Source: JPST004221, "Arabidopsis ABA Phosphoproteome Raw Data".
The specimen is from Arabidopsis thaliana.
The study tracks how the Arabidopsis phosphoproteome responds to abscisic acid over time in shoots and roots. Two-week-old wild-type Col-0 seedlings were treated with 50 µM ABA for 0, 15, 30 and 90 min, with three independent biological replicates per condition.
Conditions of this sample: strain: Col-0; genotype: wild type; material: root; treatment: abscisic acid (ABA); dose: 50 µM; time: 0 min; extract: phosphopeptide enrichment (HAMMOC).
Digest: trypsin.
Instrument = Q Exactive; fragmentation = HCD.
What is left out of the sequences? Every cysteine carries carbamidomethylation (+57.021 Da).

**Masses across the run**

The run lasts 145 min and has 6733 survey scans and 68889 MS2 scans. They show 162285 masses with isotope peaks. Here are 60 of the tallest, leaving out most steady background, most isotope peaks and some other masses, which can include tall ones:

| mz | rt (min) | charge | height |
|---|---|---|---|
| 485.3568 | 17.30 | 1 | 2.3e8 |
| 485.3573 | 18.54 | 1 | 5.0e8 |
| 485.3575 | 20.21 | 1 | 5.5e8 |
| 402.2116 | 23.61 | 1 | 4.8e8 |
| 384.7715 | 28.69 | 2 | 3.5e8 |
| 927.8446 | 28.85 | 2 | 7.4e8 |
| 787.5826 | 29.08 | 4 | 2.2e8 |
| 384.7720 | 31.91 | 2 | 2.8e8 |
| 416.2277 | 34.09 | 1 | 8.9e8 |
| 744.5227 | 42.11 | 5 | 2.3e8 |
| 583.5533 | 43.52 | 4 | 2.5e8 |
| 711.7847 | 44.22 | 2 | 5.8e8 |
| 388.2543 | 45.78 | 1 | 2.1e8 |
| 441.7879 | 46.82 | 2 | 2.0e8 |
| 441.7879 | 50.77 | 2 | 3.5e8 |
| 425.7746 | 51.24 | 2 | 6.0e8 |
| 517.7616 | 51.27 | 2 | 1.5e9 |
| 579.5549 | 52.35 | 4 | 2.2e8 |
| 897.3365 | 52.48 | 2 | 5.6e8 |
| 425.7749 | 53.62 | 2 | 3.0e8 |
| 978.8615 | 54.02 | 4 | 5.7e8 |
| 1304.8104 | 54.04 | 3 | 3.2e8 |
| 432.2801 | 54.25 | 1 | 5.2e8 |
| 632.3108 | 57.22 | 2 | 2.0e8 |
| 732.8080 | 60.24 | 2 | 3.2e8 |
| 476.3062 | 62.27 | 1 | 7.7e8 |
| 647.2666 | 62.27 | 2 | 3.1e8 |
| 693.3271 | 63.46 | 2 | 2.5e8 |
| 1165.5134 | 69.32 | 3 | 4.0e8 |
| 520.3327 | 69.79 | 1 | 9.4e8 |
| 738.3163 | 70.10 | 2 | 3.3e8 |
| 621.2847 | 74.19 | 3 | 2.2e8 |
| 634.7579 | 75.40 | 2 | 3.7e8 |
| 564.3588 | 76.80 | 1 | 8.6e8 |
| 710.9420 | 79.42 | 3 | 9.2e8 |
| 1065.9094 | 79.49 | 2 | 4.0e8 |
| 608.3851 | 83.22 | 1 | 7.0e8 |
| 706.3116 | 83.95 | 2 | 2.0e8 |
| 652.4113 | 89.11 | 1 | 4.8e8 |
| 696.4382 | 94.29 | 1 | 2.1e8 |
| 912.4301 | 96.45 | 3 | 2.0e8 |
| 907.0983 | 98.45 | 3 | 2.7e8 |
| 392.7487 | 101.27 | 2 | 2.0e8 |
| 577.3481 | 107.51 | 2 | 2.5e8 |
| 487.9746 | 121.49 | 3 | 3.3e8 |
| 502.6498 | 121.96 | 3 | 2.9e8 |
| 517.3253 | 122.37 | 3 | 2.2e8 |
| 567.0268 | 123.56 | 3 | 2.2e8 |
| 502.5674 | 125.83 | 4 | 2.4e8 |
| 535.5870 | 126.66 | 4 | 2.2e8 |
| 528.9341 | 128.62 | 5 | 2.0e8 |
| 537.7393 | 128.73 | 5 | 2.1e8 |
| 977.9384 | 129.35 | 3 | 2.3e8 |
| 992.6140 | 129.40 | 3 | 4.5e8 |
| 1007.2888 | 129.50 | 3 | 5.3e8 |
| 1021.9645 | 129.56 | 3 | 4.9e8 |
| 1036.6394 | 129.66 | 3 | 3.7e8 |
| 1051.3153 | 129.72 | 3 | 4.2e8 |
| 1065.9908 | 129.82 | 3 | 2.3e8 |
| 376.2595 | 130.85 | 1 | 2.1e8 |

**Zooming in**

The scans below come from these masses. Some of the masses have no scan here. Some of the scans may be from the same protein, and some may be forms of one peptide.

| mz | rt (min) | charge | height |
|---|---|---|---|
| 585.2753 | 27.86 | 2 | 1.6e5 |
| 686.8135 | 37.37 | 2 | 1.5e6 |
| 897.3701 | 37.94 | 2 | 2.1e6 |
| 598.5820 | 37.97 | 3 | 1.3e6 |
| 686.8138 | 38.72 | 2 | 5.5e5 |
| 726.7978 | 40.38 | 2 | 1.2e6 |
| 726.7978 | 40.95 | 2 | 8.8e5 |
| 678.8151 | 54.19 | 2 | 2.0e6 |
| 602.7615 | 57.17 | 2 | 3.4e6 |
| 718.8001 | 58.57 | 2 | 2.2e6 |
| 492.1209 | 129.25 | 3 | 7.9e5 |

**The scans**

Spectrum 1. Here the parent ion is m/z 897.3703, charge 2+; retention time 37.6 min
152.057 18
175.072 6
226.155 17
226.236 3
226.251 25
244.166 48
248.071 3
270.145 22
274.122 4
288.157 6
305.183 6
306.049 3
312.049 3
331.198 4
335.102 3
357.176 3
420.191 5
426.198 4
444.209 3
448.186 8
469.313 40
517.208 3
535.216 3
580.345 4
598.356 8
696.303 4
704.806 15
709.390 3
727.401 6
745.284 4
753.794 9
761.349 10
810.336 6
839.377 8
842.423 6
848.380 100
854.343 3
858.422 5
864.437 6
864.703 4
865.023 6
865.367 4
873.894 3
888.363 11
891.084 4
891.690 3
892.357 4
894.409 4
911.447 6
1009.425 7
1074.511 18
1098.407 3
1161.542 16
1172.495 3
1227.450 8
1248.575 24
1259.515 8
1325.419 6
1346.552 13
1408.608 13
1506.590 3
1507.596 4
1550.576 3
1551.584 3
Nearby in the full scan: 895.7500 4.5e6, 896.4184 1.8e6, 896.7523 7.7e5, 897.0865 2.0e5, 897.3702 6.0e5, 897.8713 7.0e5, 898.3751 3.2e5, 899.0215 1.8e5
Ion assignments:
y2: 244.166
y4: 469.313
y5: 598.356
y6: 727.401
y7: 842.423
y8: 1009.425
y9: 1172.495
y10: 1259.515
y11: 1346.552
y12: 1506.590
y12^2+: 753.794
y13^2+: 810.336
b2: 175.072
b3: 288.157
b4: 448.186
b5: 535.216
b11: 1325.419
b13: 1550.576
y2-18: 226.155
y5-18: 580.345
y6-18: 709.390
y8-98: 911.447
y9-98: 1074.511
y10-98: 1161.542
y11-98: 1248.575
y12-98: 1408.608
y12-98^2+: 704.806
y12-17^2+: 745.284
y13-98^2+: 761.349
b3-18: 270.145
b5-18: 517.208
b8-98: 854.343
b10-98: 1098.407
b11-98: 1227.450
a4: 420.191
prec-98^2+: 848.380
prec-18^2+: 888.363
int(CS): 248.071
int(LC): 274.122
int(CSS): 335.102
y12 isotope: 1507.596
b13 isotope: 1551.584
Top candidate: SSLCSSYS(ph)DEEPKPK
Estimated confidence: 0.99
Source protein: BTB/POZ domain-containing protein At5g48800 (At5g48800, Q9FKB6)

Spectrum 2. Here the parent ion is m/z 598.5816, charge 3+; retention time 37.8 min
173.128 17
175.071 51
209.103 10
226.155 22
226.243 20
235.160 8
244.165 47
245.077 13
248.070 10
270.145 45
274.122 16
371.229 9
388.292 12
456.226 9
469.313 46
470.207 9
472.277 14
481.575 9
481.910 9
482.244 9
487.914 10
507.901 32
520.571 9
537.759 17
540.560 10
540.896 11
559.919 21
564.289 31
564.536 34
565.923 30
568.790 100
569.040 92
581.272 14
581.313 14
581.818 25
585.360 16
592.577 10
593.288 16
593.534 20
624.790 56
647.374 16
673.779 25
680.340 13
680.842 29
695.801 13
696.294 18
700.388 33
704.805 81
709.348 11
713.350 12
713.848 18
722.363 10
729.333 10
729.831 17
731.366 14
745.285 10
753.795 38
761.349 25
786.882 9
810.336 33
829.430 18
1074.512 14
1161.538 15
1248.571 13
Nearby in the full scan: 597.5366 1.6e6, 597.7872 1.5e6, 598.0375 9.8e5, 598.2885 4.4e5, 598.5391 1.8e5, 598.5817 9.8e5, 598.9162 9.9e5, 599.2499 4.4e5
Same neutral mass as scan 1, at another charge and at about the same time. The peaks in common include that scan's b2, y2, y4, y12^2+ and y13^2+.
Ion assignments:
y2: 244.165
y4: 469.313
y4^2+: 235.160
y11^2+: 673.779
y12^2+: 753.795
y13^2+: 810.336
y13^3+: 540.560
b2: 175.071
y2-18: 226.155
y8-98^2+: 456.226
y9-98: 1074.512
y9-98^2+: 537.759
y10-98: 1161.538
y10-98^2+: 581.272
y11-98: 1248.571
y11-98^2+: 624.790
y12-98^2+: 704.805
y12-17^2+: 745.285
y13-98^2+: 761.349
b3-18: 270.145
prec-98^3+: 565.923
prec-18^3+: 592.577
int(DE): 245.077
int(CS): 248.070
int(LC): 274.122
y13^3+ isotope: 540.896
Top candidate: SSLCSSYS(ph)DEEPKPK
Estimated confidence: 0.99
Source protein: BTB/POZ domain-containing protein At5g48800 (At5g48800, Q9FKB6)

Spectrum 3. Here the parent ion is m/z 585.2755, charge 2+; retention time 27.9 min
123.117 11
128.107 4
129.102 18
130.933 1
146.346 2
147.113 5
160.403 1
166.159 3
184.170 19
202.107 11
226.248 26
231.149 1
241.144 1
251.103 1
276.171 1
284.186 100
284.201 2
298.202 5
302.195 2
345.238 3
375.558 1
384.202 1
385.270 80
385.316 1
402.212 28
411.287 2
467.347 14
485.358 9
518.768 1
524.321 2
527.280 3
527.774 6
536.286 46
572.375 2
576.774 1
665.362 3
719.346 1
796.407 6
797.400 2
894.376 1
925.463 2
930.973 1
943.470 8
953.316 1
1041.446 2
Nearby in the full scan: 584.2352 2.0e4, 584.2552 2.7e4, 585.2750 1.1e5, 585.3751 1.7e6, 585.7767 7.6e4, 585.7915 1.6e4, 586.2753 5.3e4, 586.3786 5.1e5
Ion assignments:
y1: 147.113
y7: 894.376
y8: 1041.446
b2: 276.171
y1-18: 129.102
y6-98: 665.362
y7-98: 796.407
y8-98: 943.470
b8-98: 925.463
prec-98^2+: 536.286
Top candidate: KFMSSFS(ph)KK
Estimated confidence: 0.40
Competing matches: KFMS(ph)SFSKK (0.25); KFMSS(ph)FSKK (0.25)
Source protein: BTB/POZ domain-containing protein At5g48800 (At5g48800, Q9FKB6)

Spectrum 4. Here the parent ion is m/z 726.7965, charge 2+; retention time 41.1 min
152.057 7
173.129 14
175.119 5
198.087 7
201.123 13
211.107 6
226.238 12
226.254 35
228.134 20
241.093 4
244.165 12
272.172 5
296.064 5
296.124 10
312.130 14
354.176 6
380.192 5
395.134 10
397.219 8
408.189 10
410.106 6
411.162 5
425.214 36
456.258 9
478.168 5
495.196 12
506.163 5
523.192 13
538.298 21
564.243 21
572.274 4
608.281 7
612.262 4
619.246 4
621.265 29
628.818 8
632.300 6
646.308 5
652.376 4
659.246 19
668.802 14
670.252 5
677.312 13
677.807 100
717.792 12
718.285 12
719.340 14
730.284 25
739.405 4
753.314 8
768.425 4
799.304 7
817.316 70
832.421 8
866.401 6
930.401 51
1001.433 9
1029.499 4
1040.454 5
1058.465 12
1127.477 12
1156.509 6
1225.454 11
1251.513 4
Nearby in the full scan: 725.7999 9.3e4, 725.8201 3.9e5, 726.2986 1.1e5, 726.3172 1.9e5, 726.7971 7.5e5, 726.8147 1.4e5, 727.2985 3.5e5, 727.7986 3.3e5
Ion assignments:
y2: 244.165
y3: 411.162
y5: 659.246
y6: 730.284
y7: 817.316
y8: 930.401
y9: 1001.433
y10: 1058.465
y11: 1225.454
y12^2+: 670.252
b2: 228.134
b3: 395.134
b5: 523.192
y6-98: 632.300
y7-98: 719.340
y7-64: 753.314
y7-18: 799.304
y8-98: 832.421
y8-64: 866.401
y10-18: 1040.454
y11-98: 1127.477
y11-98^2+: 564.243
y12-98^2+: 621.265
b2-17: 211.107
b4-98: 354.176
b5-98: 425.214
b5-17: 506.163
b6-98: 538.298
b6-17: 619.246
a5: 495.196
prec-98^2+: 677.807
prec-18^2+: 717.792
prec-17^2+: 718.285
int(LS-28): 173.129
int(LS): 201.123
int(S(ph)GA): 296.064
int(NS(ph)GA): 410.106
Top candidate: INS(ph)GALSATM(ox)S(ph)PK
Estimated confidence: 0.99
Source protein: BTB/POZ domain-containing protein At5g48800 (At5g48800, Q9FKB6)

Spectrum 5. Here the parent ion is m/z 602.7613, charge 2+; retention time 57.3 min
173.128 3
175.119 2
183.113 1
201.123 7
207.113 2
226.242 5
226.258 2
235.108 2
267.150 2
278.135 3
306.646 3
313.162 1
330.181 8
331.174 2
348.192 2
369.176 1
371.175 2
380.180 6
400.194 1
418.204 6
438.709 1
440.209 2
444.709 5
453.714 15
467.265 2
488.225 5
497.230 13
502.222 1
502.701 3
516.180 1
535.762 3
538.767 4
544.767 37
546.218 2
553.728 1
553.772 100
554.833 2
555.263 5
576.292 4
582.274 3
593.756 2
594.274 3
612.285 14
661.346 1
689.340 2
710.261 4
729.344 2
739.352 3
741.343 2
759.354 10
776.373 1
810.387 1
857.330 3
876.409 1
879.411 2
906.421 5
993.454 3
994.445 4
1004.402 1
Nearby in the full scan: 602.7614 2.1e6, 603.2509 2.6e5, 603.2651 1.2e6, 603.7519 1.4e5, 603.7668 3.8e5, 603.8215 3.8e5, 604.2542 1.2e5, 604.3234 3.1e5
Ion assignments:
y1: 175.119
y4: 516.180
y6: 710.261
y7: 857.330
y8: 1004.402
y8^2+: 502.701
y9^2+: 546.218
b2: 201.123
b3: 348.192
b6: 689.340
b7: 776.373
y3-98: 331.174
y4-98: 418.204
y5-98: 555.263
y5-98^2+: 278.135
y6-98: 612.285
y6-98^2+: 306.646
y7-98: 759.354
y7-98^2+: 380.180
y8-98: 906.421
y8-98^2+: 453.714
y9-98: 993.454
y9-98^2+: 497.230
b2-18: 183.113
b3-18: 330.181
a2: 173.128
a6: 661.346
prec-98^2+: 553.772
prec-18^2+: 593.756
int(SF-28): 207.113
int(SF): 235.108
Top candidate: LSFFGHSSS(ph)R
Estimated confidence: 0.50
Competing matches: LSFFGHSS(ph)SR (0.45)
Source protein: BTB/POZ domain-containing protein At5g48800 (At5g48800, Q9FKB6)

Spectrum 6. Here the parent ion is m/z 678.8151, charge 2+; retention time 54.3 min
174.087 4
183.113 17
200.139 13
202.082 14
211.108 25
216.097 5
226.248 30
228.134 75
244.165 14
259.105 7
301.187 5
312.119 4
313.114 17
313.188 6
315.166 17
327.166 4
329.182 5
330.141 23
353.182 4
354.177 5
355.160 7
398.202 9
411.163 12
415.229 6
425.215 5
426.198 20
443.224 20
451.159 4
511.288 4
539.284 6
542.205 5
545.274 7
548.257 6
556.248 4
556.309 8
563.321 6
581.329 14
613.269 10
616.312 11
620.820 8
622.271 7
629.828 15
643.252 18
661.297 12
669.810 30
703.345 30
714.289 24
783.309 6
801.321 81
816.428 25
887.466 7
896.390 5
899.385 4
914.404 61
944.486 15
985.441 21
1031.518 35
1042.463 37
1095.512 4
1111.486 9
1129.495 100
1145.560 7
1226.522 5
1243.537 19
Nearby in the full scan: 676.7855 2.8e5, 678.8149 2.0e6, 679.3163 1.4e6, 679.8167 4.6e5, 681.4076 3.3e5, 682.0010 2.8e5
Against scan 4, the neutral mass is about 95.96 Da lighter. Recurring here: scan 4's b2, y2 and y3. Shifted by that mass, divided by the ion's charge: that scan's y11 to 1129.495, y12^2+ to 622.271.
Ion assignments:
y2: 244.165
y3: 411.163
y4: 542.205
y5: 643.252
y6: 714.289
y7: 801.321
y8: 914.404
y9: 985.441
y10: 1042.463
y11: 1129.495
y12: 1243.537
y12^2+: 622.271
b2: 228.134
b3: 315.166
b5: 443.224
b6: 556.309
y3-98: 313.188
y5-98: 545.274
y6-98: 616.312
y7-98: 703.345
y7-18: 783.309
y8-98: 816.428
y8-18: 896.390
y9-98: 887.466
y10-98: 944.486
y11-98: 1031.518
y11-18: 1111.486
y11-18^2+: 556.248
y12-98: 1145.560
y12-17: 1226.522
y12-18^2+: 613.269
b2-17: 211.108
b4-18: 354.177
b4-17: 355.160
b5-18: 425.215
b5-17: 426.198
b6-17: 539.284
a2: 200.139
a5: 415.229
prec-98^2+: 629.828
prec-18^2+: 669.810
int(NS-28): 174.087
int(NS): 202.082
int(SGA): 216.097
int(NSG): 259.105
int(SGAL): 329.182
int(NSGA): 330.141
Top candidate: INSGALSATMS(ph)PK
Estimated confidence: 0.99
Source protein: BTB/POZ domain-containing protein At5g48800 (At5g48800, Q9FKB6)

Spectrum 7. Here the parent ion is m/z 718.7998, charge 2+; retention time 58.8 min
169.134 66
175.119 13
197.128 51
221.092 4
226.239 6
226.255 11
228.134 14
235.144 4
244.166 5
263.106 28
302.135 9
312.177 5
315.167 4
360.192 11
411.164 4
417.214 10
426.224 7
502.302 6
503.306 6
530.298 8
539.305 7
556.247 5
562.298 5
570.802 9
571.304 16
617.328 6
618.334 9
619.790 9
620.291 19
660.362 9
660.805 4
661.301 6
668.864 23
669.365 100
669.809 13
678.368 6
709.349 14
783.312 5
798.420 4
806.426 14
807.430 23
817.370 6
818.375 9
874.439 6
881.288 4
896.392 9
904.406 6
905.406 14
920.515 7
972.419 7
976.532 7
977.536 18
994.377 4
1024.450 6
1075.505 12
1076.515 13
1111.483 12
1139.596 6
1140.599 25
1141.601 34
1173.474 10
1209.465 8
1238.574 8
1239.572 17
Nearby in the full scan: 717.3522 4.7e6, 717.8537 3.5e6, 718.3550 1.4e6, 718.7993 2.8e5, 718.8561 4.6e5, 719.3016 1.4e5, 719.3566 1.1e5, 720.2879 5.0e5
Compared with scan 6, this peptide measures about 79.97 Da heavier. Shared peaks include scan 6's b2, b3, y2 and y3. Shifted by that mass: that scan's y7 to 881.288, y8 to 994.377, y11 to 1209.465.
Ion assignments:
y2: 244.166
y3: 411.164
y7: 881.288
y8: 994.377
y11: 1209.465
b2: 228.134
b3: 315.167
y7-98: 783.312
y8-98: 896.392
y10-98: 1024.450
y11-98: 1111.483
y11-98^2+: 556.247
prec-98^2+: 669.809
Top candidate: INSGALS(ph)ATMS(ph)PK
Estimated confidence: 0.70
Competing matches: INSGALSAT(ph)MS(ph)PK (0.20)
Source protein: BTB/POZ domain-containing protein At5g48800 (At5g48800, Q9FKB6)

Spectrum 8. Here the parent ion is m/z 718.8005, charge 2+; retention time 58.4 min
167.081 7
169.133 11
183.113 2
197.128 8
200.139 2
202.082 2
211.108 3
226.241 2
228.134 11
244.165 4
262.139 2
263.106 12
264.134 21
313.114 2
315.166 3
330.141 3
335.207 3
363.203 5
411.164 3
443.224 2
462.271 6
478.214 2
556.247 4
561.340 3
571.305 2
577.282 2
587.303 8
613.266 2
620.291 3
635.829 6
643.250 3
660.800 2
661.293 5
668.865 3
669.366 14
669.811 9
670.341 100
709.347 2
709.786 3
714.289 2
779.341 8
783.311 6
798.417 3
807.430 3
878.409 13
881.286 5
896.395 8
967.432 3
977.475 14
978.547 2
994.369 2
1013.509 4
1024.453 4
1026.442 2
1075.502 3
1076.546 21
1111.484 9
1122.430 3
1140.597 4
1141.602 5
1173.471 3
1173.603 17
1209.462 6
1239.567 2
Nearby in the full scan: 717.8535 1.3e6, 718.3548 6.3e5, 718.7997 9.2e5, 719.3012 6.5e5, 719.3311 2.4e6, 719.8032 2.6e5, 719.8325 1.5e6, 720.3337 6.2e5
Against scan 6, the neutral mass is about 79.97 Da heavier. Recurring here: scan 6's b2, b3, b5, y2, y3, y5 and y6. Moved by the same mass: that scan's y7 to 881.286, y8 to 994.369, y10 to 1122.430, y11 to 1209.462.
Ion assignments:
y2: 244.165
y3: 411.164
y5: 643.250
y6: 714.289
y7: 881.286
y8: 994.369
y10: 1122.430
y11: 1209.462
b2: 228.134
b3: 315.166
b5: 443.224
b10: 1026.442
y7-98: 783.311
y8-98: 896.395
y9-98: 967.432
y10-98: 1024.453
y11-98: 1111.484
y11-98^2+: 556.247
y12-98^2+: 613.266
b2-17: 211.108
a2: 200.139
prec-98^2+: 669.811
prec-18^2+: 709.786
int(NSGA): 330.141
Top candidate: INSGALS(ph)ATMS(ph)PK
Estimated confidence: 0.98
Source protein: BTB/POZ domain-containing protein At5g48800 (At5g48800, Q9FKB6)

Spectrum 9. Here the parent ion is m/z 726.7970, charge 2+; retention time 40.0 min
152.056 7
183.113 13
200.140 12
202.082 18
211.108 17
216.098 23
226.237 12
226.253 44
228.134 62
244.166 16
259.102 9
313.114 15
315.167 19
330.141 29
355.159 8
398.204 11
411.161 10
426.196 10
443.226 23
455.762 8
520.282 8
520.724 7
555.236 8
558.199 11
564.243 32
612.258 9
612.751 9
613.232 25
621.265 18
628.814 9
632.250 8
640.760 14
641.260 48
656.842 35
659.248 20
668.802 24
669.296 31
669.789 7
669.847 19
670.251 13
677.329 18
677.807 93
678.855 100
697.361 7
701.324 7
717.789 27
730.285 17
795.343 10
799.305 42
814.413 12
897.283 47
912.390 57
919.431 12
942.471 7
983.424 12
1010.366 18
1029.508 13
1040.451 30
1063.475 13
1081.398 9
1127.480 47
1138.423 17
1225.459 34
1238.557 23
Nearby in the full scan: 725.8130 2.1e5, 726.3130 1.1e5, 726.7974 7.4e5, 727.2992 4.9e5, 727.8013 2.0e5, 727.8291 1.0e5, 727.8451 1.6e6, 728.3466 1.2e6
The same precursor as scan 4. A modification may sit on another residue here, which would move the fragments between the two sites. Recurring here: that scan's b2, y2, y3, y5, y6, y11 and y12^2+.
Ion assignments:
y2: 244.166
y3: 411.161
y4: 558.199
y5: 659.248
y6: 730.285
y7: 897.283
y8: 1010.366
y9: 1081.398
y10: 1138.423
y11: 1225.459
y11^2+: 613.232
y12^2+: 670.251
b2: 228.134
b3: 315.167
b5: 443.226
y7-98: 799.305
y8-98: 912.390
y9-98: 983.424
y10-98: 1040.451
y10-98^2+: 520.724
y11-98: 1127.480
y11-98^2+: 564.243
y12-98^2+: 621.265
b2-17: 211.108
b4-17: 355.159
b5-17: 426.196
a2: 200.140
prec-98^2+: 677.807
prec-18^2+: 717.789
int(NS): 202.082
int(SGA): 216.098
int(NSG): 259.102
int(NSGA): 330.141
Top candidate: INSGALS(ph)ATM(ox)S(ph)PK
Estimated confidence: 0.95
Source protein: BTB/POZ domain-containing protein At5g48800 (At5g48800, Q9FKB6)

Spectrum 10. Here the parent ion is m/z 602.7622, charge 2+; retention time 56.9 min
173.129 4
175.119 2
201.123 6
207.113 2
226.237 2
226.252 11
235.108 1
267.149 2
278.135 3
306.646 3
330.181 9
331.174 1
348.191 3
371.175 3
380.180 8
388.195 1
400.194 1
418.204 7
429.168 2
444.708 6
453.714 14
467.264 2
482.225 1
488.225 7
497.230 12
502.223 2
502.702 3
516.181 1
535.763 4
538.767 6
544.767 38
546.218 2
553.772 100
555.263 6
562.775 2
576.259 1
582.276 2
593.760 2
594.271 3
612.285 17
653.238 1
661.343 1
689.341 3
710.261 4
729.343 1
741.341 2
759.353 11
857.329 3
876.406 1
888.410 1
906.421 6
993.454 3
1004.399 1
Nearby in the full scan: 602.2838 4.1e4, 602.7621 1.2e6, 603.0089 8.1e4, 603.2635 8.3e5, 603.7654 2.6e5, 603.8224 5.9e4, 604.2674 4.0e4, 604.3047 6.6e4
Ion assignments:
y1: 175.119
y4: 516.181
y5: 653.238
y6: 710.261
y7: 857.329
y7^2+: 429.168
y8: 1004.399
y8^2+: 502.702
y9^2+: 546.218
b2: 201.123
b3: 348.191
b6: 689.341
y3-98: 331.174
y4-98: 418.204
y5-98: 555.263
y5-98^2+: 278.135
y6-98: 612.285
y6-98^2+: 306.646
y7-98: 759.353
y7-98^2+: 380.180
y8-98: 906.421
y8-98^2+: 453.714
y9-98: 993.454
y9-98^2+: 497.230
b3-18: 330.181
a2: 173.129
a6: 661.343
prec-98^2+: 553.772
prec-18^2+: 593.760
int(SF-28): 207.113
int(SF): 235.108
Top candidate: LSFFGHSS(ph)SR
Estimated confidence: 0.40
Competing matches: LSFFGHSSS(ph)R (0.35); LSFFGHS(ph)SSR (0.25)
Source protein: BTB/POZ domain-containing protein At5g48800 (At5g48800, Q9FKB6)

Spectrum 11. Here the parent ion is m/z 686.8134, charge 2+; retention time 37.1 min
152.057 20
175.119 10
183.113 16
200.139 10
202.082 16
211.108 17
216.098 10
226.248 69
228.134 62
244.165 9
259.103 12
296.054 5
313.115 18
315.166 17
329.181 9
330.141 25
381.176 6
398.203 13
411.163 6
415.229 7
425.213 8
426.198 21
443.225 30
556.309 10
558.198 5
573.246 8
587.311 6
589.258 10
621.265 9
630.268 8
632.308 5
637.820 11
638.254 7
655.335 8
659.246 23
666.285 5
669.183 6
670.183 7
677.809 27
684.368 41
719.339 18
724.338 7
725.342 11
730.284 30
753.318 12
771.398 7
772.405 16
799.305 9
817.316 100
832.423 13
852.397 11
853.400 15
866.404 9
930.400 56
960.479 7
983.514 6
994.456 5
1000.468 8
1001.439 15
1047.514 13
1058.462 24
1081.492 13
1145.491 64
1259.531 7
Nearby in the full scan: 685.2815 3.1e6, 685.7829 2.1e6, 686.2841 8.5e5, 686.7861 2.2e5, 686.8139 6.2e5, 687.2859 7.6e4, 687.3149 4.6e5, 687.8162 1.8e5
Relative to scan 4, this peptide measures about 79.97 Da lighter. The peaks in common include that scan's y2, y3, y5, y6, y7, y8, y9 and y10. Shifted by that mass, divided by the ion's charge: scan 4's b3 to 315.166, b5 to 443.225, y11 to 1145.491, y12^2+ to 630.268.
Ion assignments:
y2: 244.165
y3: 411.163
y4: 558.198
y5: 659.246
y6: 730.284
y7: 817.316
y8: 930.400
y9: 1001.439
y10: 1058.462
y11: 1145.491
y11^2+: 573.246
y12: 1259.531
y12^2+: 630.268
b2: 228.134
b3: 315.166
b5: 443.225
b6: 556.309
y6-98: 632.308
y6-64: 666.285
y7-98: 719.339
y7-64: 753.318
y7-18: 799.305
y8-98: 832.423
y8-64: 866.404
y10-98: 960.479
y10-64: 994.456
y11-98: 1047.514
y11-64: 1081.492
y12-18^2+: 621.265
b2-17: 211.108
b5-18: 425.213
b5-17: 426.198
a2: 200.139
a5: 415.229
prec-98^2+: 637.820
prec-18^2+: 677.809
int(NS): 202.082
int(SGA): 216.098
int(NSG): 259.103
int(SGAL): 329.181
int(NSGA): 330.141
Top candidate: INSGALSATM(ox)S(ph)PK
Estimated confidence: 0.99
Source protein: BTB/POZ domain-containing protein At5g48800 (At5g48800, Q9FKB6)

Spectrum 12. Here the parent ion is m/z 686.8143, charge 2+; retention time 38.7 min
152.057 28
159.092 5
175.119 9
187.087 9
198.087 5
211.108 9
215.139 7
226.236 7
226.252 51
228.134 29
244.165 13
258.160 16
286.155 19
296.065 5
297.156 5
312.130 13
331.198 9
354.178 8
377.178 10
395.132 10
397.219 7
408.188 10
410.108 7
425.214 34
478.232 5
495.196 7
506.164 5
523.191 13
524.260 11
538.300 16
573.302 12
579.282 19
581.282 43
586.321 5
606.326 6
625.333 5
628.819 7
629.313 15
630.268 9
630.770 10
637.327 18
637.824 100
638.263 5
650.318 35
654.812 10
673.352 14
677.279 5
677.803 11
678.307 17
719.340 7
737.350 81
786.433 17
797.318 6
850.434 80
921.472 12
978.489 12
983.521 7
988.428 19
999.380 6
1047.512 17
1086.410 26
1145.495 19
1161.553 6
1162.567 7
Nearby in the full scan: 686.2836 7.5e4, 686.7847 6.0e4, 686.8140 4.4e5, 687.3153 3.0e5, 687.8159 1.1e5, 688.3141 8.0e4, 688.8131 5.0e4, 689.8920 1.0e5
The same precursor as scan 11, but 2 min later. A modification may sit on another residue here, which would move the fragments between the two sites. Shared peaks include scan 11's b2, y2, y11 and y12^2+.
Ion assignments:
y2: 244.165
y3: 331.198
y4: 478.232
y5: 579.282
y6: 650.318
y7: 737.350
y8: 850.434
y9: 921.472
y10: 978.489
y11: 1145.495
y12^2+: 630.268
b2: 228.134
b3: 395.132
b5: 523.191
y6-64: 586.321
y7-64: 673.352
y7-18: 719.340
y8-64: 786.433
y11-98: 1047.512
y11-98^2+: 524.260
y12-98: 1161.553
y12-98^2+: 581.282
b2-17: 211.108
b3-98: 297.156
b4-98: 354.178
b5-98: 425.214
b5-17: 506.164
b6-98: 538.300
b7-98: 625.333
a5: 495.196
prec-98^2+: 637.824
prec-64^2+: 654.812
prec-18^2+: 677.803
int(S(ph)GA): 296.065
int(NS(ph)GA): 410.108
y12^2+ isotope: 630.770
prec-18^2+ isotope: 678.307
Top candidate: INS(ph)GALSATM(ox)SPK
Estimated confidence: 0.99
Source protein: BTB/POZ domain-containing protein At5g48800 (At5g48800, Q9FKB6)

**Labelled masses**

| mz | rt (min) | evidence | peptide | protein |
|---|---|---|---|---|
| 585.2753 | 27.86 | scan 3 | KFMSSFS(ph)KK (site uncertain) | At5g48800 |
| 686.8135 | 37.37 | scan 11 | INSGALSATM(ox)S(ph)PK | At5g48800 |
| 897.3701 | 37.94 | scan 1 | SSLCSSYS(ph)DEEPKPK | At5g48800 |
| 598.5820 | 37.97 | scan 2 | SSLCSSYS(ph)DEEPKPK | At5g48800 |
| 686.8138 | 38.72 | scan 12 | INS(ph)GALSATM(ox)SPK | At5g48800 |
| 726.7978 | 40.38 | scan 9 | INSGALS(ph)ATM(ox)S(ph)PK | At5g48800 |
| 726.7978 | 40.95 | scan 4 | INS(ph)GALSATM(ox)S(ph)PK | At5g48800 |
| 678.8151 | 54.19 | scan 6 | INSGALSATMS(ph)PK | At5g48800 |
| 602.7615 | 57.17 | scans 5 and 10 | LSFFGHSSS(ph)R (site uncertain) | At5g48800 |
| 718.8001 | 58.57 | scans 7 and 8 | INSGALS(ph)ATMS(ph)PK | At5g48800 |
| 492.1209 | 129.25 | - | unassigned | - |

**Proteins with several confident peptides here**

- Scans 1, 2, 3, 4, 5, 6, 7, 8, 9, 10, 11 and 12: 4 peptides of BTB/POZ domain-containing protein At5g48800 (At5g48800, Q9FKB6). These scans cover residues 487-501, 510-522, 567-575 and 579-588 of its 614 residues.